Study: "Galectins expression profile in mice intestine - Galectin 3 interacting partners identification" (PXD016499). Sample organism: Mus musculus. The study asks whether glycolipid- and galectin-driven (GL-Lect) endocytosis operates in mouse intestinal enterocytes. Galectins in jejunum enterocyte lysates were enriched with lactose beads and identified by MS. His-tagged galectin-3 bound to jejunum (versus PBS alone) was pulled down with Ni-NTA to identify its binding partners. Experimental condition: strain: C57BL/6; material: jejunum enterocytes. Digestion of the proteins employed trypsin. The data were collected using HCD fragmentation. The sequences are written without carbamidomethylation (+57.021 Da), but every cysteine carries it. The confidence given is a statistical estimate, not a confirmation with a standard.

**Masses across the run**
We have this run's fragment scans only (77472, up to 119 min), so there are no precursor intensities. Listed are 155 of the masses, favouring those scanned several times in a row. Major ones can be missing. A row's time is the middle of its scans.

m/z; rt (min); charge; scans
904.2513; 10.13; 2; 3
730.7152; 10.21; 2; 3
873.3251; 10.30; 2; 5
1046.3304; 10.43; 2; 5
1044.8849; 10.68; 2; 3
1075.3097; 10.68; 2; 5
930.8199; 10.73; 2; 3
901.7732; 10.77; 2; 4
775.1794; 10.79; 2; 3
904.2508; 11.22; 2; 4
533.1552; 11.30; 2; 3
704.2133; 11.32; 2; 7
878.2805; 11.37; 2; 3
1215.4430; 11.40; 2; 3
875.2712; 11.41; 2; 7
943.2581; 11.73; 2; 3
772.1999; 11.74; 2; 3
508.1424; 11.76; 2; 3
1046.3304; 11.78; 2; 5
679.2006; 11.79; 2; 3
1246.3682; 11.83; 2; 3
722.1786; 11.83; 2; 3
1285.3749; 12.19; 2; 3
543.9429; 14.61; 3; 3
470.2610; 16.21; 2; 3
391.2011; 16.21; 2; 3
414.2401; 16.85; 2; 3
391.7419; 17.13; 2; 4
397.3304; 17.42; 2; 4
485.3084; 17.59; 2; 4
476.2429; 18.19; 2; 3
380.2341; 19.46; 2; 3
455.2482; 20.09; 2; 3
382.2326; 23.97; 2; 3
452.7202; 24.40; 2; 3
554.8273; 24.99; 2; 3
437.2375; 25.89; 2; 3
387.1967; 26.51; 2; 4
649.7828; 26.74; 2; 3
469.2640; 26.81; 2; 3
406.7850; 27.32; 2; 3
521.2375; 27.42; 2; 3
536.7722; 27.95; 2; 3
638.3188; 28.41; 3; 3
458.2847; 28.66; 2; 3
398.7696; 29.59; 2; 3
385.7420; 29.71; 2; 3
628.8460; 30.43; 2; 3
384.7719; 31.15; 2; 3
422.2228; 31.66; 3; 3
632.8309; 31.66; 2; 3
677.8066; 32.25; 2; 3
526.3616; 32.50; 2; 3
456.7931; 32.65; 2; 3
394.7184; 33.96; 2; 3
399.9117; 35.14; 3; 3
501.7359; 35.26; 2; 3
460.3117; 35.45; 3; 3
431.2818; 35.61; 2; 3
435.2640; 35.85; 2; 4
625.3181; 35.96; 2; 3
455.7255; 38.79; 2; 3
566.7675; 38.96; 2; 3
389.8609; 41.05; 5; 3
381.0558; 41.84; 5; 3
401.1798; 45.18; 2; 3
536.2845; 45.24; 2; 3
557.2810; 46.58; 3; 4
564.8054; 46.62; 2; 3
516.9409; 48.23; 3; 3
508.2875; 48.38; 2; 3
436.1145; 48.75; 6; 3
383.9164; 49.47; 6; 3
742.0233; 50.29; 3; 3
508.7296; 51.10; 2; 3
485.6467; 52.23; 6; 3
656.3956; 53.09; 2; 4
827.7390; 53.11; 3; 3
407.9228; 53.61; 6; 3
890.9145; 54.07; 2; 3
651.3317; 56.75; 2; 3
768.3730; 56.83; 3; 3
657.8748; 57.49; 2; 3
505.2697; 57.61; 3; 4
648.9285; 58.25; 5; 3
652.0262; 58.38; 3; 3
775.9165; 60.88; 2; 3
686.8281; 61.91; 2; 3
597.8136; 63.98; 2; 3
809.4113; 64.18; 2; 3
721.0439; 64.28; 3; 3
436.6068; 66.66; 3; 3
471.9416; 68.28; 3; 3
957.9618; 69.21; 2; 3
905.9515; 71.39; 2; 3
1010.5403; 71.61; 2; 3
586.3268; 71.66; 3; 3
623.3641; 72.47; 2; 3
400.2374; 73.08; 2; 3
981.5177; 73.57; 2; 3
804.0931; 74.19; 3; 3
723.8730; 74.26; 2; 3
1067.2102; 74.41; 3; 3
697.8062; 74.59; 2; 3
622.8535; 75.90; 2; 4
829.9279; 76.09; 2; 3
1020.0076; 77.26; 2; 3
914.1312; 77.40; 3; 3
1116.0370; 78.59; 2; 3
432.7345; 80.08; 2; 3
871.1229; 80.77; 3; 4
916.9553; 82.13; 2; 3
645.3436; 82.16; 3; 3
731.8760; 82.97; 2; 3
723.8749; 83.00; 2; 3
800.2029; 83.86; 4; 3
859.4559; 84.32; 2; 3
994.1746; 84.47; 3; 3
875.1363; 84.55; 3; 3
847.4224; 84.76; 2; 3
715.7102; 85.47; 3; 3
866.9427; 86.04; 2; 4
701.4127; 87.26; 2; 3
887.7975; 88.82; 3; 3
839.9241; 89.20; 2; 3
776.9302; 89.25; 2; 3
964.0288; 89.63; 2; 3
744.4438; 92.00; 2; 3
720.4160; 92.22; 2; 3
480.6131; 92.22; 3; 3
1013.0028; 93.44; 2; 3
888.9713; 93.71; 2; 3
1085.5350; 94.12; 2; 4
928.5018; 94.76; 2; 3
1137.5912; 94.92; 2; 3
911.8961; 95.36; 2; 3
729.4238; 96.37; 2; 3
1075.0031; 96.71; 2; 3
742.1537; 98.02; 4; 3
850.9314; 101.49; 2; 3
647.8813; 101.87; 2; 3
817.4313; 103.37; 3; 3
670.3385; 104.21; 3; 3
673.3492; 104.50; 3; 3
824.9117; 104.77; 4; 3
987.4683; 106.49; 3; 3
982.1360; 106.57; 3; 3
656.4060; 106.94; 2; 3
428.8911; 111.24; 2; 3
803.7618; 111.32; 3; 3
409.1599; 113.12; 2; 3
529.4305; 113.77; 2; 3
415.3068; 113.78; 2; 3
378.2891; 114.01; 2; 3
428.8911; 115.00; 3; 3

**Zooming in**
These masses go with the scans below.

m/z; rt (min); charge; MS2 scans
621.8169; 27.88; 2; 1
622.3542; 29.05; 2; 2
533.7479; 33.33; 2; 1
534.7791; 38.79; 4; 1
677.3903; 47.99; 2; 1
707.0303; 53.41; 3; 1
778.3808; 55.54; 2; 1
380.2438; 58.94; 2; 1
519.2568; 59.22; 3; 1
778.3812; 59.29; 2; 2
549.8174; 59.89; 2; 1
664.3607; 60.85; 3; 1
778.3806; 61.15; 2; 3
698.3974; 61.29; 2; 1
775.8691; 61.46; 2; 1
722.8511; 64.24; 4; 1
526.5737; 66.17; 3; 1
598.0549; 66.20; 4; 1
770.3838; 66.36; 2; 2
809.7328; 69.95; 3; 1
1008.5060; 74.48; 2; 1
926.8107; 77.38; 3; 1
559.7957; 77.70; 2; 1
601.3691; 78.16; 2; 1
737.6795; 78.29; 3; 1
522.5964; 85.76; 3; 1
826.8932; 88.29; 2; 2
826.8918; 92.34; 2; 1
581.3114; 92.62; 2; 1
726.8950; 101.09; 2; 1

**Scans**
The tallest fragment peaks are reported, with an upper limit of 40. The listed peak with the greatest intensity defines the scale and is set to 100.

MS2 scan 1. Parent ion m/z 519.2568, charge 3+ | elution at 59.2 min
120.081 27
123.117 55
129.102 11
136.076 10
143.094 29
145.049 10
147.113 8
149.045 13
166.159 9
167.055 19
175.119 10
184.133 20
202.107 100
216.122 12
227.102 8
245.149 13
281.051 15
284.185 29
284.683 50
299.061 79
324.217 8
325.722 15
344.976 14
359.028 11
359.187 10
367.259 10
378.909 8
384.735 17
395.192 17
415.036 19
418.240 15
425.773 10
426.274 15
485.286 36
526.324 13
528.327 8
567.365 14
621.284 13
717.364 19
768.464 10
Matches:
#1 FAPPEAPEPW[Oxidation]SGVR, 35%
#2 FAPPEAPEP[Oxidation]WSGVR, 5%
Annotated peaks for the leading candidate:
120.081 27 F immonium
123.117 55 ?
129.102 11 ?
136.076 10 ?
143.094 29 ?
145.049 10 ?
147.113 8 ?
149.045 13 ?
166.159 9 ?
167.055 19 ?
175.119 10 y1
184.133 20 ?
202.107 100 ?
216.122 12 ?
227.102 8 ?
245.149 13 ?
281.051 15 ?
284.185 29 ?
284.683 50 ?
299.061 79 ?
324.217 8 ?
325.722 15 ?
344.976 14 ?
359.028 11 ?
359.187 10 y6²⁺
367.259 10 ?
378.909 8 ?
384.735 17 ?
395.192 17 ?
415.036 19 ?
418.240 15 y4
425.773 10 ?
426.274 15 ?
485.286 36 ?
526.324 13 ?
528.327 8 ?
567.365 14 ?
621.284 13 ?
717.364 19 y6
768.464 10 ?

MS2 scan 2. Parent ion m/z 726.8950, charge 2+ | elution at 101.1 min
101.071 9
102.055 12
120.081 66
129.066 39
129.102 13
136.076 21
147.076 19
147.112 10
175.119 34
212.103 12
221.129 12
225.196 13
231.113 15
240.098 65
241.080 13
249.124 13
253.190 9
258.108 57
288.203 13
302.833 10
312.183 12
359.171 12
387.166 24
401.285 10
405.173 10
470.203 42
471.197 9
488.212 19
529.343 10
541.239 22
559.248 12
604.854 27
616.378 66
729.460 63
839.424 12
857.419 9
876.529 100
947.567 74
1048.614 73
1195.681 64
Matches:
#1 EQFTAFLSQLLR, 99%
Annotated peaks:
101.071 9 Q immonium
102.055 12 a1
120.081 66 F immonium
129.066 39 ?
129.102 13 ?
136.076 21 ?
147.076 19 ?
147.112 10 ?
175.119 34 y1
212.103 12 ?
221.129 12 internal FT-CO
225.196 13 ?
231.113 15 internal FT-H2O
240.098 65 b2-H2O
241.080 13 b2-NH3
249.124 13 internal FT
253.190 9 ?
258.108 57 b2
288.203 13 y2
302.833 10 ?
312.183 12 ?
359.171 12 ?
387.166 24 b3-H2O
401.285 10 y3
405.173 10 b3
470.203 42 ?
471.197 9 ?
488.212 19 b4-H2O
529.343 10 y4
541.239 22 ?
559.248 12 b5-H2O
604.854 27 ?
616.378 66 y5
729.460 63 y6
839.424 12 ?
857.419 9 ?
876.529 100 y7
947.567 74 y8
1048.614 73 y9
1195.681 64 y10

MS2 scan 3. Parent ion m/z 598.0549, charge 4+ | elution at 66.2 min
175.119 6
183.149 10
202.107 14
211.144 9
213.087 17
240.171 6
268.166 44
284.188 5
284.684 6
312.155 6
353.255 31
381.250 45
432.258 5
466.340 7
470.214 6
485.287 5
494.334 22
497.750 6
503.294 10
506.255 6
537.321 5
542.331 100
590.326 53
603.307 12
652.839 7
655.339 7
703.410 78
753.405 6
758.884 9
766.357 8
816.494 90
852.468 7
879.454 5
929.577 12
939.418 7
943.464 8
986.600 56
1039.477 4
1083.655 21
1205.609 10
Matches:
#1 GGAEVQIFAPDVPQMHVIDHTK, 60%
Annotated peaks:
175.119 6 ?
183.149 10 ?
202.107 14 ?
211.144 9 ?
213.087 17 ?
240.171 6 ?
268.166 44 ?
284.188 5 ?
284.684 6 ?
312.155 6 ?
353.255 31 ?
381.250 45 ?
432.258 5 ?
466.340 7 ?
470.214 6 ?
485.287 5 ?
494.334 22 ?
497.750 6 ?
503.294 10 ?
506.255 6 y13³⁺
537.321 5 ?
542.331 100 ?
590.326 53 ?
603.307 12 y10²⁺
652.839 7 y11²⁺
655.339 7 b7
703.410 78 ?
753.405 6 ?
758.884 9 y13²⁺
766.357 8 ?
816.494 90 ?
852.468 7 ?
879.454 5 ?
929.577 12 ?
939.418 7 ?
943.464 8 ?
986.600 56 ?
1039.477 4 ?
1083.655 21 ?
1205.609 10 y10
Probable second peptide in the scan: IPGIIISASAVR, charge 2, m/z 598.87; its peaks: y1 at 175.119, b2 at 211.144, b3 at 268.166, b4 at 381.250, y4 at 432.258, b5 at 494.334, y5 at 503.294, y6 at 590.326, y7 at 703.410, y8 at 816.494, y9 at 929.577, y10 at 986.600, y11 at 1083.655

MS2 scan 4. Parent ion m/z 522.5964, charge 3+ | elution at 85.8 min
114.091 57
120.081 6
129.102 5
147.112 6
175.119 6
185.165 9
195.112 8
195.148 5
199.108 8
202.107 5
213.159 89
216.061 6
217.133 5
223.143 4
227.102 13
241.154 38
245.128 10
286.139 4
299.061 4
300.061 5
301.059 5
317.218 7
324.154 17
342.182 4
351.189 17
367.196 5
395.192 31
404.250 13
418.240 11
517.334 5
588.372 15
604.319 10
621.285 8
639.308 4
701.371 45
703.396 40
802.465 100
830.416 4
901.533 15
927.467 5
Matches:
#1 [Delta:H(2)C(2)]-FAPPEAPEPWSGVR, 85%
Annotated peaks:
114.091 57 ?
120.081 6 F immonium
129.102 5 ?
147.112 6 ?
175.119 6 y1
185.165 9 ?
195.112 8 ?
195.148 5 ?
199.108 8 ?
202.107 5 ?
213.159 89 ?
216.061 6 ?
217.133 5 a2
223.143 4 ?
227.102 13 ?
241.154 38 ?
245.128 10 b2
286.139 4 ?
299.061 4 ?
300.061 5 ?
301.059 5 ?
317.218 7 ?
324.154 17 ?
342.182 4 b3
351.189 17 y6²⁺
367.196 5 ?
395.192 31 ?
404.250 13 ?
418.240 11 y4
517.334 5 ?
588.372 15 ?
604.319 10 y5
621.285 8 ?
639.308 4 b6
701.371 45 y6
703.396 40 ?
802.465 100 ?
830.416 4 y7
901.533 15 ?
927.467 5 y8

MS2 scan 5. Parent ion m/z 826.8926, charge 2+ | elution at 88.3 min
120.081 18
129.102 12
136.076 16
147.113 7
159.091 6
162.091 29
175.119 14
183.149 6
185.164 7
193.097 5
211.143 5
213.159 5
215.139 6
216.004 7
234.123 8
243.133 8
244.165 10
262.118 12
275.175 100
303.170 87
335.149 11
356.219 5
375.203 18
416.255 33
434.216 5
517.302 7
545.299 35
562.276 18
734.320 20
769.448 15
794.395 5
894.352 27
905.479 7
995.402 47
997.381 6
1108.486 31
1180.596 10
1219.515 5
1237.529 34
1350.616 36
Matches:
#1 [Delta:H(2)C(2)]-LYLELTCGDQVCR, 85%
Annotated peaks:
120.081 18 ?
129.102 12 ?
136.076 16 Y immonium
147.113 7 ?
159.091 6 ?
162.091 29 ?
175.119 14 y1
183.149 6 ?
185.164 7 ?
193.097 5 ?
211.143 5 ?
213.159 5 ?
215.139 6 internal LT
216.004 7 ?
234.123 8 ?
243.133 8 internal LE
244.165 10 ?
262.118 12 ?
275.175 100 a2
303.170 87 b2
335.149 11 y2
356.219 5 internal LEL
375.203 18 ?
416.255 33 b3
434.216 5 y3
517.302 7 a4
545.299 35 b4
562.276 18 y4
734.320 20 y6
769.448 15 ?
794.395 5 ?
894.352 27 y7
905.479 7 ?
995.402 47 y8
997.381 6 ?
1108.486 31 y9
1180.596 10 ?
1219.515 5 y10-H2O
1237.529 34 y10
1350.616 36 y11

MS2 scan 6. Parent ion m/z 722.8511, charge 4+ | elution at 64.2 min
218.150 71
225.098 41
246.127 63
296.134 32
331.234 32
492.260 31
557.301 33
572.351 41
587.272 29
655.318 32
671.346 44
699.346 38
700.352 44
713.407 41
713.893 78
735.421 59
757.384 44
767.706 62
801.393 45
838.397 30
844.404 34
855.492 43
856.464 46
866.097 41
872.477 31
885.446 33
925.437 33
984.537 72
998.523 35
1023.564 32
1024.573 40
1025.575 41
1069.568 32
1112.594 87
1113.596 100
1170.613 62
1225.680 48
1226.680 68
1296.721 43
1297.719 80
Matches:
#1 LGWETPLHFDHSTYTETHYGQVLR as its M+1 isotope, 90%
Annotated peaks:
218.150 71 ?
225.098 41 ?
246.127 63 ?
296.134 32 ?
331.234 32 ?
492.260 31 ?
557.301 33 ?
572.351 41 y5
587.272 29 ?
655.318 32 ?
671.346 44 ?
699.346 38 ?
700.352 44 ?
713.407 41 ?
713.893 78 ?
735.421 59 y6
757.384 44 ?
767.706 62 y19³⁺
801.393 45 y20³⁺
838.397 30 ?
844.404 34 y21³⁺
855.492 43 ?
856.464 46 ?
866.097 41 ?
872.477 31 y7
885.446 33 ?
925.437 33 y23³⁺
984.537 72 ?
998.523 35 ?
1023.564 32 ?
1024.573 40 ?
1025.575 41 ?
1069.568 32 ?
1112.594 87 ?
1113.596 100 ?
1170.613 62 ?
1225.680 48 ?
1226.680 68 ?
1296.721 43 ?
1297.719 80 ?

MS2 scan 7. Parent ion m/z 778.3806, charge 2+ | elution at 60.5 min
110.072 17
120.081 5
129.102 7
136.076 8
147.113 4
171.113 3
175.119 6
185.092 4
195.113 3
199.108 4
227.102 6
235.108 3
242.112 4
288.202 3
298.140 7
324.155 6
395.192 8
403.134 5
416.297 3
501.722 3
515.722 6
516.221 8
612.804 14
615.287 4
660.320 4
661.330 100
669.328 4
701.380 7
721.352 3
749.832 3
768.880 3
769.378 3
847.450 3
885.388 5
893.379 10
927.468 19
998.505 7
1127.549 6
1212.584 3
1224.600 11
Matches: no confident match

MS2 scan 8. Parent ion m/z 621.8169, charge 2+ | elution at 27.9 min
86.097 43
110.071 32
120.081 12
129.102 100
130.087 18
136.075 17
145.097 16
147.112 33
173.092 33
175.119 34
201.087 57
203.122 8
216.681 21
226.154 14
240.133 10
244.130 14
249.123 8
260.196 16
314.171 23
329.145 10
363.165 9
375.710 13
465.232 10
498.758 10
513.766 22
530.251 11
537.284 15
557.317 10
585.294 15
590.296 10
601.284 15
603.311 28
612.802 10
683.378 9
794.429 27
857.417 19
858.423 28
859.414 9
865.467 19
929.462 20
Matches:
#1 AEIAGSIAAHM[Oxidation]R, 99%
Annotated peaks:
86.097 43 L/I immonium
110.071 32 H immonium
120.081 12 ?
129.102 100 ?
130.087 18 ?
136.075 17 ?
145.097 16 ?
147.112 33 ?
173.092 33 a2
175.119 34 y1
201.087 57 b2
203.122 8 ?
216.681 21 ?
226.154 14 ?
240.133 10 ?
244.130 14 ?
249.123 8 ?
260.196 16 ?
314.171 23 b3
329.145 10 ?
363.165 9 ?
375.710 13 ?
465.232 10 y9²⁺
498.758 10 ?
513.766 22 ?
530.251 11 y4
537.284 15 ?
557.317 10 ?
585.294 15 ?
590.296 10 ?
601.284 15 y5
603.311 28 ?
612.802 10 ?
683.378 9 ?
794.429 27 y8-CH4SO
857.417 19 ?
858.423 28 y8
859.414 9 ?
865.467 19 y9-CH4SO
929.462 20 y9

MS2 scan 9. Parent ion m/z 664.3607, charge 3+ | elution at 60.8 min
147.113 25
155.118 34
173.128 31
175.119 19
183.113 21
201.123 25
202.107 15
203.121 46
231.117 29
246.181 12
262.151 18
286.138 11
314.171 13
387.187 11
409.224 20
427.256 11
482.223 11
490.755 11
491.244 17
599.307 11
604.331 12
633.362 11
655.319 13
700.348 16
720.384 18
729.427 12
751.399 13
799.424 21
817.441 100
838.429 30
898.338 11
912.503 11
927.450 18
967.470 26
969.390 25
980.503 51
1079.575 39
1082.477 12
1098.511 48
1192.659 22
Matches:
#1 VTEGVVDVIVYPSAADKTK, 99%
Annotated peaks:
147.113 25 y1
155.118 34 ?
173.128 31 a2
175.119 19 ?
183.113 21 b2-H2O
201.123 25 b2
202.107 15 ?
203.121 46 ?
231.117 29 ?
246.181 12 ?
262.151 18 ?
286.138 11 internal EGV
314.171 13 internal VVD
387.187 11 b4
409.224 20 y8²⁺
427.256 11 internal VDVI
482.223 11 ?
490.755 11 y9²⁺
491.244 17 ?
599.307 11 ?
604.331 12 ?
633.362 11 y6
655.319 13 ?
700.348 16 b7
720.384 18 y7
729.427 12 ?
751.399 13 ?
799.424 21 b8
817.441 100 y8
838.429 30 ?
898.338 11 ?
912.503 11 b9
927.450 18 ?
967.470 26 ?
969.390 25 ?
980.503 51 y9
1079.575 39 y10
1082.477 12 ?
1098.511 48 ?
1192.659 22 y11
Probable second peptide in the scan: VMMESFIDTQK, charge 2, m/z 664.82; its peaks: b2 at 231.117, y4 at 491.244, y5 at 604.331, y6 at 751.399, y7 at 838.429, y8 at 967.470, y9 at 1098.511

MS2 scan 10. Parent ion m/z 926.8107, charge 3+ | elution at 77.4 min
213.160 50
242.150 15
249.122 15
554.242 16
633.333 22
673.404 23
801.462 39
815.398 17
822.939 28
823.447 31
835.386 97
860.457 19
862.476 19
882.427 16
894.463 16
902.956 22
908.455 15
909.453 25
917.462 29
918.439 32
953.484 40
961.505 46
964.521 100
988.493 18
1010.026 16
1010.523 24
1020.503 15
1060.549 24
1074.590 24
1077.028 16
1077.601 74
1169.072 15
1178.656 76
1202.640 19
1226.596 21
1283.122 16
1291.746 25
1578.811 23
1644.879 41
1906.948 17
Matches:
#1 IVLDGCTITCPCLEYENRPLLIK as its M+1 isotope, 90%
Annotated peaks:
213.160 50 b2
242.150 15 ?
249.122 15 ?
554.242 16 ?
633.333 22 ?
673.404 23 ?
801.462 39 ?
815.398 17 ?
822.939 28 y13²⁺
823.447 31 y13²⁺ iso1
835.386 97 ?
860.457 19 ?
862.476 19 ?
882.427 16 ?
894.463 16 ?
902.956 22 y14²⁺
908.455 15 ?
909.453 25 ?
917.462 29 ?
918.439 32 ?
953.484 40 y15²⁺
961.505 46 ?
964.521 100 ?
988.493 18 ?
1010.026 16 y16²⁺
1010.523 24 y16²⁺ iso1
1020.503 15 ?
1060.549 24 y17²⁺
1074.590 24 ?
1077.028 16 ?
1077.601 74 ?
1169.072 15 y19²⁺
1178.656 76 ?
1202.640 19 ?
1226.596 21 y20²⁺
1283.122 16 y21²⁺
1291.746 25 ?
1578.811 23 ?
1644.879 41 y13
1906.948 17 ?

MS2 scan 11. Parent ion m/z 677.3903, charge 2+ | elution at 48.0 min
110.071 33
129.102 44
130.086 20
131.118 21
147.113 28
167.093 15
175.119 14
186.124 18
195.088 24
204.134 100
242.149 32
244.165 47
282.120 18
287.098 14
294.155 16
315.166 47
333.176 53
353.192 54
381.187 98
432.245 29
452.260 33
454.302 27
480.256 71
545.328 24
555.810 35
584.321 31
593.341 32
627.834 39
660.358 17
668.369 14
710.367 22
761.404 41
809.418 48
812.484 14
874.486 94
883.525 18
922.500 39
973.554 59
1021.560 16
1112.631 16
Matches:
#1 LQTQASATVPIPK, 90%
Annotated peaks:
110.071 33 ?
129.102 44 y1-H2O
130.086 20 y1-NH3
131.118 21 ?
147.113 28 y1
167.093 15 ?
175.119 14 ?
186.124 18 ?
195.088 24 ?
204.134 100 ?
242.149 32 b2
244.165 47 y2
282.120 18 ?
287.098 14 ?
294.155 16 ?
315.166 47 ?
333.176 53 ?
353.192 54 ?
381.187 98 ?
432.245 29 ?
452.260 33 ?
454.302 27 y4
480.256 71 ?
545.328 24 ?
555.810 35 ?
584.321 31 ?
593.341 32 ?
627.834 39 ?
660.358 17 ?
668.369 14 ?
710.367 22 ?
761.404 41 ?
809.418 48 ?
812.484 14 y8
874.486 94 ?
883.525 18 y9
922.500 39 ?
973.554 59 ?
1021.560 16 ?
1112.631 16 y11

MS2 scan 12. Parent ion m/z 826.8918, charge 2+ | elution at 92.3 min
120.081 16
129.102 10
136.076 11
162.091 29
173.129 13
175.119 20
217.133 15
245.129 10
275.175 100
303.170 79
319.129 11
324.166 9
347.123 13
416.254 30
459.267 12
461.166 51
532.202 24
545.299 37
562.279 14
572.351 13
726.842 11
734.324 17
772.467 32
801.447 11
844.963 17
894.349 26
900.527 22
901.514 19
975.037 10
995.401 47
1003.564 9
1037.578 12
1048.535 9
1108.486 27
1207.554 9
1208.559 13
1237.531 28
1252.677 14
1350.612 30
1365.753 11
The same precursor as scan 5, but 4 min later. Recurring here: scan 5's y1, y4, y6, y7, y8, y9, y10 and y11.
Matches:
#1 [Delta:H(2)C(2)]-LYLELTCGDQVCR, 85%
Annotated peaks:
120.081 16 ?
129.102 10 ?
136.076 11 Y immonium
162.091 29 ?
173.129 13 ?
175.119 20 y1
217.133 15 ?
245.129 10 ?
275.175 100 a2
303.170 79 b2
319.129 11 ?
324.166 9 ?
347.123 13 ?
416.254 30 b3
459.267 12 ?
461.166 51 ?
532.202 24 ?
545.299 37 b4
562.279 14 y4
572.351 13 ?
726.842 11 ?
734.324 17 y6
772.467 32 ?
801.447 11 ?
844.963 17 ?
894.349 26 y7
900.527 22 ?
901.514 19 ?
975.037 10 ?
995.401 47 y8
1003.564 9 ?
1037.578 12 ?
1048.535 9 ?
1108.486 27 y9
1207.554 9 ?
1208.559 13 ?
1237.531 28 y10
1252.677 14 ?
1350.612 30 y11
1365.753 11 ?

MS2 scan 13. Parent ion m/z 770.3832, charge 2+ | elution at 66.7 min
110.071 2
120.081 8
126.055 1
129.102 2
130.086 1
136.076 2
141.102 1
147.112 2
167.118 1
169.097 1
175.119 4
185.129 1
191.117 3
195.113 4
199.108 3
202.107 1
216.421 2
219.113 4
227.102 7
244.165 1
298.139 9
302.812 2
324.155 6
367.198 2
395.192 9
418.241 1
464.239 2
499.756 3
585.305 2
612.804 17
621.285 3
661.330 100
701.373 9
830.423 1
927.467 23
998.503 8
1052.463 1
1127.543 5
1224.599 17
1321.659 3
Against scan 4, this peptide measures about 26.02 Da lighter. Shared peaks include scan 4's y1, y4, y6, y7 and y8. Shifted by that mass: that scan's b2 to 219.113.
Matches:
#1 FAPPEAPEPWSGVR, 99%
Annotated peaks:
110.071 2 ?
120.081 8 F immonium
126.055 1 ?
129.102 2 ?
130.086 1 ?
136.076 2 ?
141.102 1 internal AP-CO
147.112 2 ?
167.118 1 internal PP-CO
169.097 1 internal AP
175.119 4 y1
185.129 1 ?
191.117 3 a2
195.113 4 internal PP
199.108 3 internal PE-CO
202.107 1 ?
216.421 2 ?
219.113 4 b2
227.102 7 internal PE
244.165 1 ?
298.139 9 internal PEA
302.812 2 ?
324.155 6 internal PPE
367.198 2 ?
395.192 9 internal APPE
418.241 1 y4
464.239 2 y8²⁺
499.756 3 y9²⁺
585.305 2 ?
612.804 17 y11²⁺
621.285 3 internal PPEAPE
661.330 100 y12²⁺
701.373 9 y6
830.423 1 y7
927.467 23 y8
998.503 8 y9
1052.463 1 ?
1127.543 5 y10
1224.599 17 y11
1321.659 3 y12

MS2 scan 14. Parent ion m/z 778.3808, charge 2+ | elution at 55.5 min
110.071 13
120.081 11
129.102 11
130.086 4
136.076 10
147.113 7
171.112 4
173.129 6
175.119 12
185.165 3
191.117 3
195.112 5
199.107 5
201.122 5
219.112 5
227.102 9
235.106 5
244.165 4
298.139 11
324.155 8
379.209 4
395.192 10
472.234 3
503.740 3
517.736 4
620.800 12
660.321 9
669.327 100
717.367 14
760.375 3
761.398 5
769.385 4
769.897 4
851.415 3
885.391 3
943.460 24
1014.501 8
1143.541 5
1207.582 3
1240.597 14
Against scan 13, the neutral mass is about 16.00 Da heavier. Shared peaks include scan 13's b2 and y1. Moved by the same mass, divided by the ion's charge: that scan's y6 to 717.367, y8 to 943.460, y8²⁺ to 472.234, y9 to 1014.501, y10 to 1143.541.
Matches:
#1 FAPPEAPEPW[Oxidation]SGVR, 65%
#2 FAPPEAPEP[Oxidation]WSGVR, 10%
Annotated peaks for the leading candidate:
110.071 13 ?
120.081 11 F immonium
129.102 11 ?
130.086 4 ?
136.076 10 ?
147.113 7 ?
171.112 4 ?
173.129 6 ?
175.119 12 y1
185.165 3 ?
191.117 3 a2
195.112 5 internal PP
199.107 5 internal PE-CO
201.122 5 ?
219.112 5 b2
227.102 9 internal PE
235.106 5 ?
244.165 4 ?
298.139 11 internal PEA
324.155 8 internal PPE
379.209 4 ?
395.192 10 internal APPE
472.234 3 y8²⁺
503.740 3 ?
517.736 4 ?
620.800 12 y11²⁺
660.321 9 y12-H2O²⁺
669.327 100 y12²⁺
717.367 14 y6
760.375 3 ?
761.398 5 ?
769.385 4 ?
769.897 4 ?
851.415 3 ?
885.391 3 ?
943.460 24 y8
1014.501 8 y9
1143.541 5 y10
1207.582 3 ?
1240.597 14 y11

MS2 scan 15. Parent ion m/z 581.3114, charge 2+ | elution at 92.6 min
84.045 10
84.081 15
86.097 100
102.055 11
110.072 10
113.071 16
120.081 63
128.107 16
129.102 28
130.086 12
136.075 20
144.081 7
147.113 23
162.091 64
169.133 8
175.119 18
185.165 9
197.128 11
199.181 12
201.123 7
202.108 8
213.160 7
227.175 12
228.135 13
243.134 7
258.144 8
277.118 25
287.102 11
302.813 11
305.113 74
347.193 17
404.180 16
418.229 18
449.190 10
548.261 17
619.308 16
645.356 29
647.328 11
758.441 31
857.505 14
Matches:
#1 [Acetyl]-FDVINLAAEK, 80%
Annotated peaks:
84.045 10 E-H2O immonium
84.081 15 K-NH3 immonium
86.097 100 L/I immonium
102.055 11 E immonium
110.072 10 ?
113.071 16 ?
120.081 63 F immonium
128.107 16 ?
129.102 28 y1-H2O
130.086 12 y1-NH3
136.075 20 ?
144.081 7 ?
147.113 23 y1
162.091 64 a1
169.133 8 ?
175.119 18 ?
185.165 9 internal VI-CO
197.128 11 ?
199.181 12 ?
201.123 7 ?
202.108 8 ?
213.160 7 internal VI
227.175 12 ?
228.135 13 internal IN
243.134 7 ?
258.144 8 y2-H2O
277.118 25 a2
287.102 11 b2-H2O
302.813 11 ?
305.113 74 b2
347.193 17 y3
404.180 16 b3
418.229 18 y4
449.190 10 ?
548.261 17 ?
619.308 16 ?
645.356 29 y6
647.328 11 ?
758.441 31 y7
857.505 14 y8

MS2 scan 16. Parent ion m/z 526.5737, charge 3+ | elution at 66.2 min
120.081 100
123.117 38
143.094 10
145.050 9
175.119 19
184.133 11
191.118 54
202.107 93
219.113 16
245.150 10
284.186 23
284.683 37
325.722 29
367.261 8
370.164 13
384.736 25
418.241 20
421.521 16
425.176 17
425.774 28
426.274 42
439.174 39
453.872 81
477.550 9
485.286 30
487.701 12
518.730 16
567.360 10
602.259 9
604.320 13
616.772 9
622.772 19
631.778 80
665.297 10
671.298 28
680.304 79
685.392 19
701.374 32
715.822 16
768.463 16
Relative to scan 13, this peptide measures about 37.95 Da heavier. The peaks in common include scan 13's b2, y1, y4 and y6. Shifted by that mass, divided by the ion's charge: scan 13's y11²⁺ to 631.778, y12²⁺ to 680.304.
Matches:
#1 FAPPEAPEPWSGVR + a calcium ion in place of two protons (+37.947 Da) (site open), 90%
Annotated peaks:
120.081 100 F immonium
123.117 38 ?
143.094 10 ?
145.050 9 ?
175.119 19 y1
184.133 11 ?
191.118 54 a2
202.107 93 ?
219.113 16 b2
245.150 10 ?
284.186 23 ?
284.683 37 ?
325.722 29 ?
367.261 8 ?
370.164 13 ?
384.736 25 ?
418.241 20 y4
421.521 16 y11³⁺
425.176 17 ?
425.774 28 ?
426.274 42 ?
439.174 39 ?
453.872 81 y12³⁺
477.550 9 y13³⁺
485.286 30 ?
487.701 12 ?
518.730 16 ?
567.360 10 ?
602.259 9 ?
604.320 13 y5
616.772 9 ?
622.772 19 y11-H2O²⁺
631.778 80 y11²⁺
665.297 10 ?
671.298 28 y12-H2O²⁺
680.304 79 y12²⁺
685.392 19 ?
701.374 32 y6
715.822 16 y13²⁺
768.463 16 ?

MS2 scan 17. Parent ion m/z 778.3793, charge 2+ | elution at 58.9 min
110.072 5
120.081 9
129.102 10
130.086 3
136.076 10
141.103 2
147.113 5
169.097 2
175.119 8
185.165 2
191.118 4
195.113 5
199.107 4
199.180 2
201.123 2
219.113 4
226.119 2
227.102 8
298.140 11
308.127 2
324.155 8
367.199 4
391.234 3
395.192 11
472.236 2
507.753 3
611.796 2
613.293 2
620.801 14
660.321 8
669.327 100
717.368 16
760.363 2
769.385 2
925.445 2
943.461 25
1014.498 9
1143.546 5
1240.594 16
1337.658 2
Compared with scan 13, this peptide measures about 15.99 Da heavier. The peaks in common include that scan's b2 and y1. Moved by the same mass, divided by the ion's charge: scan 13's y6 to 717.368, y8 to 943.461, y8²⁺ to 472.236, y9 to 1014.498, y9²⁺ to 507.753.
Matches:
#1 FAPPEAPEPW[Oxidation]SGVR, 60%
#2 FAPPEAPEP[Oxidation]WSGVR, 10%
Annotated peaks for the leading candidate:
110.072 5 ?
120.081 9 F immonium
129.102 10 ?
130.086 3 ?
136.076 10 ?
141.103 2 internal AP-CO
147.113 5 ?
169.097 2 internal AP
175.119 8 y1
185.165 2 ?
191.118 4 a2
195.113 5 internal PP
199.107 4 internal PE-CO
199.180 2 ?
201.123 2 ?
219.113 4 b2
226.119 2 ?
227.102 8 internal PE
298.140 11 internal PEA
308.127 2 ?
324.155 8 internal PPE
367.199 4 ?
391.234 3 ?
395.192 11 internal APPE
472.236 2 y8²⁺
507.753 3 y9²⁺
611.796 2 y11-H2O²⁺
613.293 2 b6
620.801 14 y11²⁺
660.321 8 y12-H2O²⁺
669.327 100 y12²⁺
717.368 16 y6
760.363 2 ?
769.385 2 ?
925.445 2 y8-H2O
943.461 25 y8
1014.498 9 y9
1143.546 5 y10
1240.594 16 y11
1337.658 2 y12

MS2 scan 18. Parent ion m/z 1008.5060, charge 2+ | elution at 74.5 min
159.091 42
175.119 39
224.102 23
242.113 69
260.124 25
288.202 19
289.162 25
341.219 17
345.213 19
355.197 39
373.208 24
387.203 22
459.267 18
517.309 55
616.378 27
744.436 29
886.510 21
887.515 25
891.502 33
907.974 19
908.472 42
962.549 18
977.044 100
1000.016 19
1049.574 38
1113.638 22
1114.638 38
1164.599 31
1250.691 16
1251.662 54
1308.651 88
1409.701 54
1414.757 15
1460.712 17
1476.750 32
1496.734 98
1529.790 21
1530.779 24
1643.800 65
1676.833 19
Matches:
#1 ASTIFSTGSDSAFQVTQIR, 99%
Annotated peaks:
159.091 42 ?
175.119 39 y1
224.102 23 ?
242.113 69 b3-H2O
260.124 25 b3
288.202 19 y2
289.162 25 ?
341.219 17 ?
345.213 19 a4
355.197 39 b4-H2O
373.208 24 b4
387.203 22 ?
459.267 18 ?
517.309 55 y4
616.378 27 y5
744.436 29 y6
886.510 21 ?
887.515 25 ?
891.502 33 y7
907.974 19 ?
908.472 42 ?
962.549 18 y8
977.044 100 ?
1000.016 19 ?
1049.574 38 y9
1113.638 22 ?
1114.638 38 ?
1164.599 31 y10
1250.691 16 ?
1251.662 54 ?
1308.651 88 y12
1409.701 54 y13
1414.757 15 ?
1460.712 17 ?
1476.750 32 ?
1496.734 98 y14
1529.790 21 ?
1530.779 24 ?
1643.800 65 y15
1676.833 19 ?
Probable second peptide in the scan: TVWVDYHNITQVVAVGGR, charge 2, m/z 1007.53; its peaks: y3 at 289.162, b3 at 387.203, y5 at 459.267, y9 at 886.510, y11 at 1113.638, y12 at 1250.691

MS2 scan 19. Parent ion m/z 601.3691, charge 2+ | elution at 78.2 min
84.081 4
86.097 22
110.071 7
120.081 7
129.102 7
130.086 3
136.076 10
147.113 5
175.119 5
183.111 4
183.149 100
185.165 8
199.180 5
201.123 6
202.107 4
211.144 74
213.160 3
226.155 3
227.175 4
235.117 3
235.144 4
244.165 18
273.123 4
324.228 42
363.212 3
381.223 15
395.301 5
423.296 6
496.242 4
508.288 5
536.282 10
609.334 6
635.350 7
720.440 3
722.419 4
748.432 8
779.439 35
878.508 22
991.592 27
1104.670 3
Matches:
#1 IPVGDIIIHPK, 90%
Annotated peaks:
84.081 4 K-NH3 immonium
86.097 22 L/I immonium
110.071 7 H immonium
120.081 7 ?
129.102 7 y1-H2O
130.086 3 y1-NH3
136.076 10 ?
147.113 5 y1
175.119 5 ?
183.111 4 ?
183.149 100 a2
185.165 8 ?
199.180 5 internal II-CO
201.123 6 ?
202.107 4 ?
211.144 74 b2
213.160 3 ?
226.155 3 y2-H2O
227.175 4 internal II
235.117 3 internal HP
235.144 4 ?
244.165 18 y2
273.123 4 ?
324.228 42 ?
363.212 3 y3-H2O
381.223 15 y3
395.301 5 ?
423.296 6 ?
496.242 4 ?
508.288 5 ?
536.282 10 ?
609.334 6 ?
635.350 7 ?
720.440 3 ?
722.419 4 ?
748.432 8 ?
779.439 35 ?
878.508 22 ?
991.592 27 y9
1104.670 3 ?

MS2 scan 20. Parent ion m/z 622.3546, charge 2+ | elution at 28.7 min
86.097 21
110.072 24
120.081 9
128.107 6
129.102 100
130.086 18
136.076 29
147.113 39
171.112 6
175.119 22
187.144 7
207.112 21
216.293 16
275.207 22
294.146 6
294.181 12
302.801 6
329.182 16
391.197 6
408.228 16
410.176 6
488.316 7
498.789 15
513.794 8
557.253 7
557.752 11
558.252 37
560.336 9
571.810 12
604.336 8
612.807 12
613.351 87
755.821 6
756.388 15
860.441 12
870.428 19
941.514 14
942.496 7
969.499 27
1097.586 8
Matches:
#1 [Acetyl]-LRSEIDNVKK, 30%
Annotated peaks:
86.097 21 L/I immonium
110.072 24 ?
120.081 9 ?
128.107 6 a1
129.102 100 y1-H2O
130.086 18 y1-NH3
136.076 29 ?
147.113 39 y1
171.112 6 ?
175.119 22 ?
187.144 7 ?
207.112 21 ?
216.293 16 ?
275.207 22 y2
294.146 6 ?
294.181 12 ?
302.801 6 ?
329.182 16 ?
391.197 6 ?
408.228 16 ?
410.176 6 ?
488.316 7 y4
498.789 15 ?
513.794 8 ?
557.253 7 ?
557.752 11 ?
558.252 37 ?
560.336 9 ?
571.810 12 ?
604.336 8 ?
612.807 12 ?
613.351 87 parent-H2O²⁺
755.821 6 ?
756.388 15 b6
860.441 12 ?
870.428 19 b7
941.514 14 ?
942.496 7 ?
969.499 27 b8
1097.586 8 b9

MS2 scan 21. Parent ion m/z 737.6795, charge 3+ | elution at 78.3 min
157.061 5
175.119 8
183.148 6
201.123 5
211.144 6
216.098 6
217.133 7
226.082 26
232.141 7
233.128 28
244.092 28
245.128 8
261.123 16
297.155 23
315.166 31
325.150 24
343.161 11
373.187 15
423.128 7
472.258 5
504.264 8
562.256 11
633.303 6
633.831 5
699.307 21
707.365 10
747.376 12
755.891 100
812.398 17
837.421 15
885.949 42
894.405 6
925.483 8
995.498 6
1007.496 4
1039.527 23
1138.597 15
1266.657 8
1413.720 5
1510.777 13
Matches: no reliable match

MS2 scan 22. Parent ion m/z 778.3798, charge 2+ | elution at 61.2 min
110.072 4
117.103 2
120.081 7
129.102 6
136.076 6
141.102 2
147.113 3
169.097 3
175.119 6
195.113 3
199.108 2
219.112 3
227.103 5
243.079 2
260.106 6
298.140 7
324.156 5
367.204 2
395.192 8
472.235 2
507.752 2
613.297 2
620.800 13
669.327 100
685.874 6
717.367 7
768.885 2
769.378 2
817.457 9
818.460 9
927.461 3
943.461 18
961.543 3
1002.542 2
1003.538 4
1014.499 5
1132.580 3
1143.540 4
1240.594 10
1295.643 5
Against scan 13, the neutral mass is about 15.99 Da heavier. Shared peaks include that scan's b2 and y1. Moved by the same mass, divided by the ion's charge: that scan's y6 to 717.367, y8 to 943.461, y8²⁺ to 472.235, y9 to 1014.499, y9²⁺ to 507.752.
Matches:
#1 FAPPEAPEPW[Oxidation]SGVR, 65%
#2 FAPPEAPEP[Oxidation]WSGVR, 10%
Annotated peaks for the leading candidate:
110.072 4 ?
117.103 2 ?
120.081 7 F immonium
129.102 6 ?
136.076 6 ?
141.102 2 internal AP-CO
147.113 3 ?
169.097 3 internal AP
175.119 6 y1
195.113 3 internal PP
199.108 2 internal PE-CO
219.112 3 b2
227.103 5 internal PE
243.079 2 ?
260.106 6 ?
298.140 7 internal PEA
324.156 5 internal PPE
367.204 2 ?
395.192 8 internal APPE
472.235 2 y8²⁺
507.752 2 y9²⁺
613.297 2 b6
620.800 13 y11²⁺
669.327 100 y12²⁺
685.874 6 ?
717.367 7 y6
768.885 2 ?
769.378 2 parent-H2O²⁺
817.457 9 ?
818.460 9 ?
927.461 3 ?
943.461 18 y8
961.543 3 ?
1002.542 2 ?
1003.538 4 ?
1014.499 5 y9
1132.580 3 ?
1143.540 4 y10
1240.594 10 y11
1295.643 5 ?

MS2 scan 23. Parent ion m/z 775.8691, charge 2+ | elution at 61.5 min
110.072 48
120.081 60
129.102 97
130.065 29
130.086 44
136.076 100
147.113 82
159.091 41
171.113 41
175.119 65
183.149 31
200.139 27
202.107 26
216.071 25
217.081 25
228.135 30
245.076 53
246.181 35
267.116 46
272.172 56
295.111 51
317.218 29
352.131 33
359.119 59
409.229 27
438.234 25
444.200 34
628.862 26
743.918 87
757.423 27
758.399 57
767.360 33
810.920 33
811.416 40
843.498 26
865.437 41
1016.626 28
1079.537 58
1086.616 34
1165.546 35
Matches:
#1 DENIDVAENLYQK, 99%
Annotated peaks:
110.072 48 ?
120.081 60 ?
129.102 97 y1-H2O
130.065 29 ?
130.086 44 y1-NH3
136.076 100 Y immonium
147.113 82 y1
159.091 41 ?
171.113 41 ?
175.119 65 ?
183.149 31 ?
200.139 27 ?
202.107 26 ?
216.071 25 ?
217.081 25 a2
228.135 30 ?
245.076 53 b2
246.181 35 ?
267.116 46 ?
272.172 56 ?
295.111 51 ?
317.218 29 ?
352.131 33 ?
359.119 59 b3
409.229 27 ?
438.234 25 y3
444.200 34 ?
628.862 26 ?
743.918 87 ?
757.423 27 ?
758.399 57 ?
767.360 33 parent-NH3²⁺
810.920 33 ?
811.416 40 ?
843.498 26 ?
865.437 41 y7
1016.626 28 ?
1079.537 58 y9
1086.616 34 ?
1165.546 35 ?

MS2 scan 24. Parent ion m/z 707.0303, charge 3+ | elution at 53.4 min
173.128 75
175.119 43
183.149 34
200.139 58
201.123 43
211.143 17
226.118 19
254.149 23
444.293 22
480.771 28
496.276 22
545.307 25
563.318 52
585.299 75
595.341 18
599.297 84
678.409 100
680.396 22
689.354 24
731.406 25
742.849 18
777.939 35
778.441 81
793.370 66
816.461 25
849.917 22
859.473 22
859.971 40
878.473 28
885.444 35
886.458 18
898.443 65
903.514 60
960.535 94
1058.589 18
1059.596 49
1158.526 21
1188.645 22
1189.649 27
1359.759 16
Matches:
#1 [Gln->pyro-Glu]-QVIPLTEEEKTEHGVAAER, 90%
Annotated peaks:
173.128 75 ?
175.119 43 y1
183.149 34 ?
200.139 58 ?
201.123 43 ?
211.143 17 ?
226.118 19 ?
254.149 23 ?
444.293 22 ?
480.771 28 ?
496.276 22 ?
545.307 25 y5
563.318 52 ?
585.299 75 y6-NH3
595.341 18 ?
599.297 84 y16³⁺
678.409 100 ?
680.396 22 ?
689.354 24 ?
731.406 25 ?
742.849 18 y13²⁺
777.939 35 ?
778.441 81 ?
793.370 66 y14²⁺
816.461 25 ?
849.917 22 y15²⁺
859.473 22 ?
859.971 40 ?
878.473 28 ?
885.444 35 ?
886.458 18 ?
898.443 65 y16²⁺
903.514 60 ?
960.535 94 ?
1058.589 18 ?
1059.596 49 ?
1158.526 21 ?
1188.645 22 ?
1189.649 27 ?
1359.759 16 ?
Probable second peptide in the scan: SIAKYPVGIEVGPQPHGVLR, charge 3, m/z 706.40; its peaks: b2 at 201.123, y4 at 444.293, b5 at 563.318, b8 at 816.461, y8 at 903.514, y9 at 960.535, b10 at 1058.589, y11 at 1188.645

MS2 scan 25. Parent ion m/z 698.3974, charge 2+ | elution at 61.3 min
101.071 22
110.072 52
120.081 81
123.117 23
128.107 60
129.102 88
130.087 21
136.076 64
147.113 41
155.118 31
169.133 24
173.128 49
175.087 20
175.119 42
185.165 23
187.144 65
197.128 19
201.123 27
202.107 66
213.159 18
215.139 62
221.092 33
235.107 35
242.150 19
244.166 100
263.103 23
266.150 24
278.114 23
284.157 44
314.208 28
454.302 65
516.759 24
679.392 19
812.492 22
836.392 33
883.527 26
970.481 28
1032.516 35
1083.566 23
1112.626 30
Compared with scan 11, this peptide measures about 42.01 Da heavier. The peaks in common include scan 11's y1, y2, y4, y8, y9 and y11. Moved by the same mass: that scan's b2 to 284.157.
Matches:
#1 [Acetyl]-LQTQASATVPIPK, 85%
Annotated peaks:
101.071 22 Q immonium
110.072 52 ?
120.081 81 ?
123.117 23 ?
128.107 60 a1
129.102 88 y1-H2O
130.087 21 y1-NH3
136.076 64 ?
147.113 41 y1
155.118 31 ?
169.133 24 ?
173.128 49 ?
175.087 20 ?
175.119 42 ?
185.165 23 ?
187.144 65 ?
197.128 19 ?
201.123 27 ?
202.107 66 ?
213.159 18 ?
215.139 62 ?
221.092 33 ?
235.107 35 ?
242.150 19 ?
244.166 100 y2
263.103 23 ?
266.150 24 b2-H2O
278.114 23 ?
284.157 44 b2
314.208 28 ?
454.302 65 y4
516.759 24 ?
679.392 19 ?
812.492 22 y8
836.392 33 ?
883.527 26 y9
970.481 28 ?
1032.516 35 ?
1083.566 23 ?
1112.626 30 y11

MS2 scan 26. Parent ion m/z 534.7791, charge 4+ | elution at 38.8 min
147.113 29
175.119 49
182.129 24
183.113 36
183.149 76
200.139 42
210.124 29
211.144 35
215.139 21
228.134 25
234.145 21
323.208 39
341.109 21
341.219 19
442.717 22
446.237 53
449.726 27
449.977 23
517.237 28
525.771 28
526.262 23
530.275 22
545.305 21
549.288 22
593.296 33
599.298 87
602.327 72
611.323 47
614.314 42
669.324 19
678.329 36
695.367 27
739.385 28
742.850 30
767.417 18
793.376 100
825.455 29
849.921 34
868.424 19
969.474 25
Against scan 24, this peptide measures about 17.02 Da heavier. Recurring here: scan 24's y1, y5, y13²⁺, y14²⁺, y15²⁺ and y16³⁺.
Matches:
#1 QVIPLTEEEKTEHGVAAER, 99%
Annotated peaks:
147.113 29 ?
175.119 49 y1
182.129 24 ?
183.113 36 ?
183.149 76 internal IP-CO
200.139 42 a2
210.124 29 b2-H2O
211.144 35 internal IP
215.139 21 internal LT
228.134 25 b2
234.145 21 ?
323.208 39 b3-H2O
341.109 21 ?
341.219 19 b3
442.717 22 ?
446.237 53 y4
449.726 27 y16⁴⁺
449.977 23 y16⁴⁺ iso1
517.237 28 ?
525.771 28 ?
526.262 23 ?
530.275 22 parent-H2O⁴⁺
545.305 21 y5
549.288 22 y10²⁺
593.296 33 ?
599.298 87 y16³⁺
602.327 72 y6
611.323 47 ?
614.314 42 ?
669.324 19 y12-H2O²⁺
678.329 36 y12²⁺
695.367 27 ?
739.385 28 y7
742.850 30 y13²⁺
767.417 18 ?
793.376 100 y14²⁺
825.455 29 ?
849.921 34 y15²⁺
868.424 19 y8
969.474 25 y9

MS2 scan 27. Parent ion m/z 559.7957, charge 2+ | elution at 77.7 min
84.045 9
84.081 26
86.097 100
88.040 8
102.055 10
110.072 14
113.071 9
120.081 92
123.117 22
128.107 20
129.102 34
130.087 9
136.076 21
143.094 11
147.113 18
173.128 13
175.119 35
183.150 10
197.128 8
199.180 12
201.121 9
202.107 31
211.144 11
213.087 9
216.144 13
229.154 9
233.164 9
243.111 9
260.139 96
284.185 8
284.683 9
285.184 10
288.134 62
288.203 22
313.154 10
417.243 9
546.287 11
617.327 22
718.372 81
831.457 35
Matches:
#1 [Delta:H(2)C(2)]-NFITAEELR, 85%
Annotated peaks:
84.045 9 E-H2O immonium
84.081 26 ?
86.097 100 L/I immonium
88.040 8 ?
102.055 10 E immonium
110.072 14 ?
113.071 9 a1
120.081 92 F immonium
123.117 22 ?
128.107 20 ?
129.102 34 ?
130.087 9 ?
136.076 21 ?
143.094 11 ?
147.113 18 ?
173.128 13 ?
175.119 35 y1
183.150 10 ?
197.128 8 ?
199.180 12 ?
201.121 9 ?
202.107 31 ?
211.144 11 ?
213.087 9 ?
216.144 13 ?
229.154 9 ?
233.164 9 ?
243.111 9 ?
260.139 96 a2
284.185 8 ?
284.683 9 ?
285.184 10 ?
288.134 62 b2
288.203 22 y2
313.154 10 ?
417.243 9 y3
546.287 11 y4
617.327 22 y5
718.372 81 y6
831.457 35 y7

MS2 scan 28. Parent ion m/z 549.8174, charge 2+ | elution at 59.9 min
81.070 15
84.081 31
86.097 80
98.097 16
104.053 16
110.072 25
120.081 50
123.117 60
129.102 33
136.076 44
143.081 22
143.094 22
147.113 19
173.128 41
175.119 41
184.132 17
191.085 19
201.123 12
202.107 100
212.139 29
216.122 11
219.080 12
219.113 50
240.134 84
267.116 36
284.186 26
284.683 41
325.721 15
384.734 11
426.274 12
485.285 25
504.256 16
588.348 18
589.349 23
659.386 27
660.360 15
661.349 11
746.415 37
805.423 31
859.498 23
Matches:
#1 [Gln->pyro-Glu]-QKLNRDTLK, 70%
#2 KVAAFRHGGR, 5%
Annotated peaks for the leading candidate:
81.070 15 ?
84.081 31 K-NH3 immonium
86.097 80 L/I immonium
98.097 16 ?
104.053 16 ?
110.072 25 ?
120.081 50 ?
123.117 60 ?
129.102 33 y1-H2O
136.076 44 ?
143.081 22 ?
143.094 22 ?
147.113 19 y1
173.128 41 ?
175.119 41 ?
184.132 17 ?
191.085 19 ?
201.123 12 ?
202.107 100 ?
212.139 29 a2
216.122 11 ?
219.080 12 ?
219.113 50 ?
240.134 84 b2
267.116 36 ?
284.186 26 ?
284.683 41 ?
325.721 15 ?
384.734 11 ?
426.274 12 ?
485.285 25 ?
504.256 16 ?
588.348 18 ?
589.349 23 ?
659.386 27 ?
660.360 15 ?
661.349 11 ?
746.415 37 y6
805.423 31 ?
859.498 23 y7

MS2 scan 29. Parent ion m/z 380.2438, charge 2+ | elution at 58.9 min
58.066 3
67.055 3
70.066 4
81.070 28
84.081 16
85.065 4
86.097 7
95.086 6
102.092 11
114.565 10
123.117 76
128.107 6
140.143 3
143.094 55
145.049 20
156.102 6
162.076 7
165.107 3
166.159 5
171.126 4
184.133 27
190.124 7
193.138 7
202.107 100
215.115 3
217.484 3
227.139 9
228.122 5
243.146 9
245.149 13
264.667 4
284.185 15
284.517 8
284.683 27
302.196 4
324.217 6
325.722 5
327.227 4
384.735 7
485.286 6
Matches: not identified

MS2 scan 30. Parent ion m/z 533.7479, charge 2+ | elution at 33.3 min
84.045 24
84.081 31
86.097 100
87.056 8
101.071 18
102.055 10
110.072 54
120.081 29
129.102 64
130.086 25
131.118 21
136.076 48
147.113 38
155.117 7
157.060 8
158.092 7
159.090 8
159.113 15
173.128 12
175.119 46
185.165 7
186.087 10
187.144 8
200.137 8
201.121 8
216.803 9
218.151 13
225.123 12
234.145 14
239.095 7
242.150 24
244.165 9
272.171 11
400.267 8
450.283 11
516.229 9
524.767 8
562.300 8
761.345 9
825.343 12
Matches:
#1 LQTWDEM[Oxidation]K, 90%
Annotated peaks:
84.045 24 E-H2O immonium
84.081 31 K-NH3 immonium
86.097 100 L/I immonium
87.056 8 ?
101.071 18 Q immonium
102.055 10 E immonium
110.072 54 ?
120.081 29 ?
129.102 64 y1-H2O
130.086 25 y1-NH3
131.118 21 ?
136.076 48 ?
147.113 38 y1
155.117 7 ?
157.060 8 ?
158.092 7 ?
159.090 8 W immonium
159.113 15 ?
173.128 12 ?
175.119 46 ?
185.165 7 ?
186.087 10 ?
187.144 8 ?
200.137 8 ?
201.121 8 ?
216.803 9 ?
218.151 13 ?
225.123 12 b2-NH3
234.145 14 ?
239.095 7 ?
242.150 24 b2
244.165 9 ?
272.171 11 ?
400.267 8 ?
450.283 11 ?
516.229 9 ?
524.767 8 ?
562.300 8 ?
761.345 9 y6-CH4SO
825.343 12 y6

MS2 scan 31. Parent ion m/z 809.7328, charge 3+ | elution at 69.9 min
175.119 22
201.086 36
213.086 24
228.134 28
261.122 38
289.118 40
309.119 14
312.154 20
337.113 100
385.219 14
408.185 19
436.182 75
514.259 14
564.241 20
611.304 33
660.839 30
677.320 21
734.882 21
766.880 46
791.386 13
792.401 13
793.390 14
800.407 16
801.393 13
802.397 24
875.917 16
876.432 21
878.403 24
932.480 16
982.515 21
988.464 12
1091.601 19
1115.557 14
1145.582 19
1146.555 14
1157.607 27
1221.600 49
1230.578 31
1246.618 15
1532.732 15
Matches:
#1 GGAEVQIFAPDVPQM[Oxidation]HVIDHTK with a sodium ion in place of a proton (+21.982 Da); the site is not settled, 35%
Annotated peaks:
175.119 22 ?
201.086 36 ?
213.086 24 internal PD
228.134 28 internal VQ
261.122 38 ?
289.118 40 ?
309.119 14 a4
312.154 20 internal PDV
337.113 100 b4
385.219 14 y3
408.185 19 a5
436.182 75 b5
514.259 14 ?
564.241 20 b6
611.304 33 y10²⁺
660.839 30 y11²⁺
677.320 21 b7
734.882 21 y13-CH4SO²⁺
766.880 46 y13²⁺
791.386 13 ?
792.401 13 ?
793.390 14 y14-H2O²⁺
800.407 16 ?
801.393 13 ?
802.397 24 y14²⁺
875.917 16 ?
876.432 21 ?
878.403 24 b9-NH3
932.480 16 y16²⁺
982.515 21 ?
988.464 12 ?
1091.601 19 ?
1115.557 14 ?
1145.582 19 ?
1146.555 14 ?
1157.607 27 y10-CH4SO
1221.600 49 y10
1230.578 31 ?
1246.618 15 ?
1532.732 15 y13

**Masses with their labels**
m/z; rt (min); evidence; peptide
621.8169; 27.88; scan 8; AEIAGSIAAHM[Oxidation]R
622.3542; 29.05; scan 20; [Acetyl]-LRSEIDNVKK (only a guess)
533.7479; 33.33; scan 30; LQTWDEM[Oxidation]K
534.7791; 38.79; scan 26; QVIPLTEEEKTEHGVAAER
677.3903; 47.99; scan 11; LQTQASATVPIPK
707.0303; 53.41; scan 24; [Gln->pyro-Glu]-QVIPLTEEEKTEHGVAAER
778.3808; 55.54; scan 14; FAPPEAPEPW[Oxidation]SGVR (uncertain)
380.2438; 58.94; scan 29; not assigned
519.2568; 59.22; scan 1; FAPPEAPEPW[Oxidation]SGVR (only a guess)
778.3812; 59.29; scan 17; FAPPEAPEPW[Oxidation]SGVR (uncertain)
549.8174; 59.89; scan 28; [Gln->pyro-Glu]-QKLNRDTLK (uncertain)
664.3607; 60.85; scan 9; VTEGVVDVIVYPSAADKTK
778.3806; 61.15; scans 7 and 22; FAPPEAPEPW[Oxidation]SGVR (uncertain)
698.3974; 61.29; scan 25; [Acetyl]-LQTQASATVPIPK
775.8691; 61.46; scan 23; DENIDVAENLYQK
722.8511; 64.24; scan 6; LGWETPLHFDHSTYTETHYGQVLR as its M+1 isotope
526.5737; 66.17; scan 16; FAPPEAPEPWSGVR with a calcium ion in place of two protons (+37.947 Da) (unlocalised)
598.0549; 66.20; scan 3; GGAEVQIFAPDVPQMHVIDHTK (uncertain)
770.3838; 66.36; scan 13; FAPPEAPEPWSGVR
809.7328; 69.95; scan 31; GGAEVQIFAPDVPQM[Oxidation]HVIDHTK, carrying a sodium ion in place of a proton (+21.982 Da) at an undetermined site (only a guess)
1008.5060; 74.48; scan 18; ASTIFSTGSDSAFQVTQIR
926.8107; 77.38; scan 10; IVLDGCTITCPCLEYENRPLLIK as its M+1 isotope
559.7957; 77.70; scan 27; [Delta:H(2)C(2)]-NFITAEELR
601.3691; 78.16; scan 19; IPVGDIIIHPK
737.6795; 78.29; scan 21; not assigned
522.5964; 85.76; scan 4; [Delta:H(2)C(2)]-FAPPEAPEPWSGVR
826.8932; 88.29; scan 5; [Delta:H(2)C(2)]-LYLELTCGDQVCR
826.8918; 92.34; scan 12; [Delta:H(2)C(2)]-LYLELTCGDQVCR
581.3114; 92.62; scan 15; [Acetyl]-FDVINLAAEK (uncertain)
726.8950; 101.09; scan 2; EQFTAFLSQLLR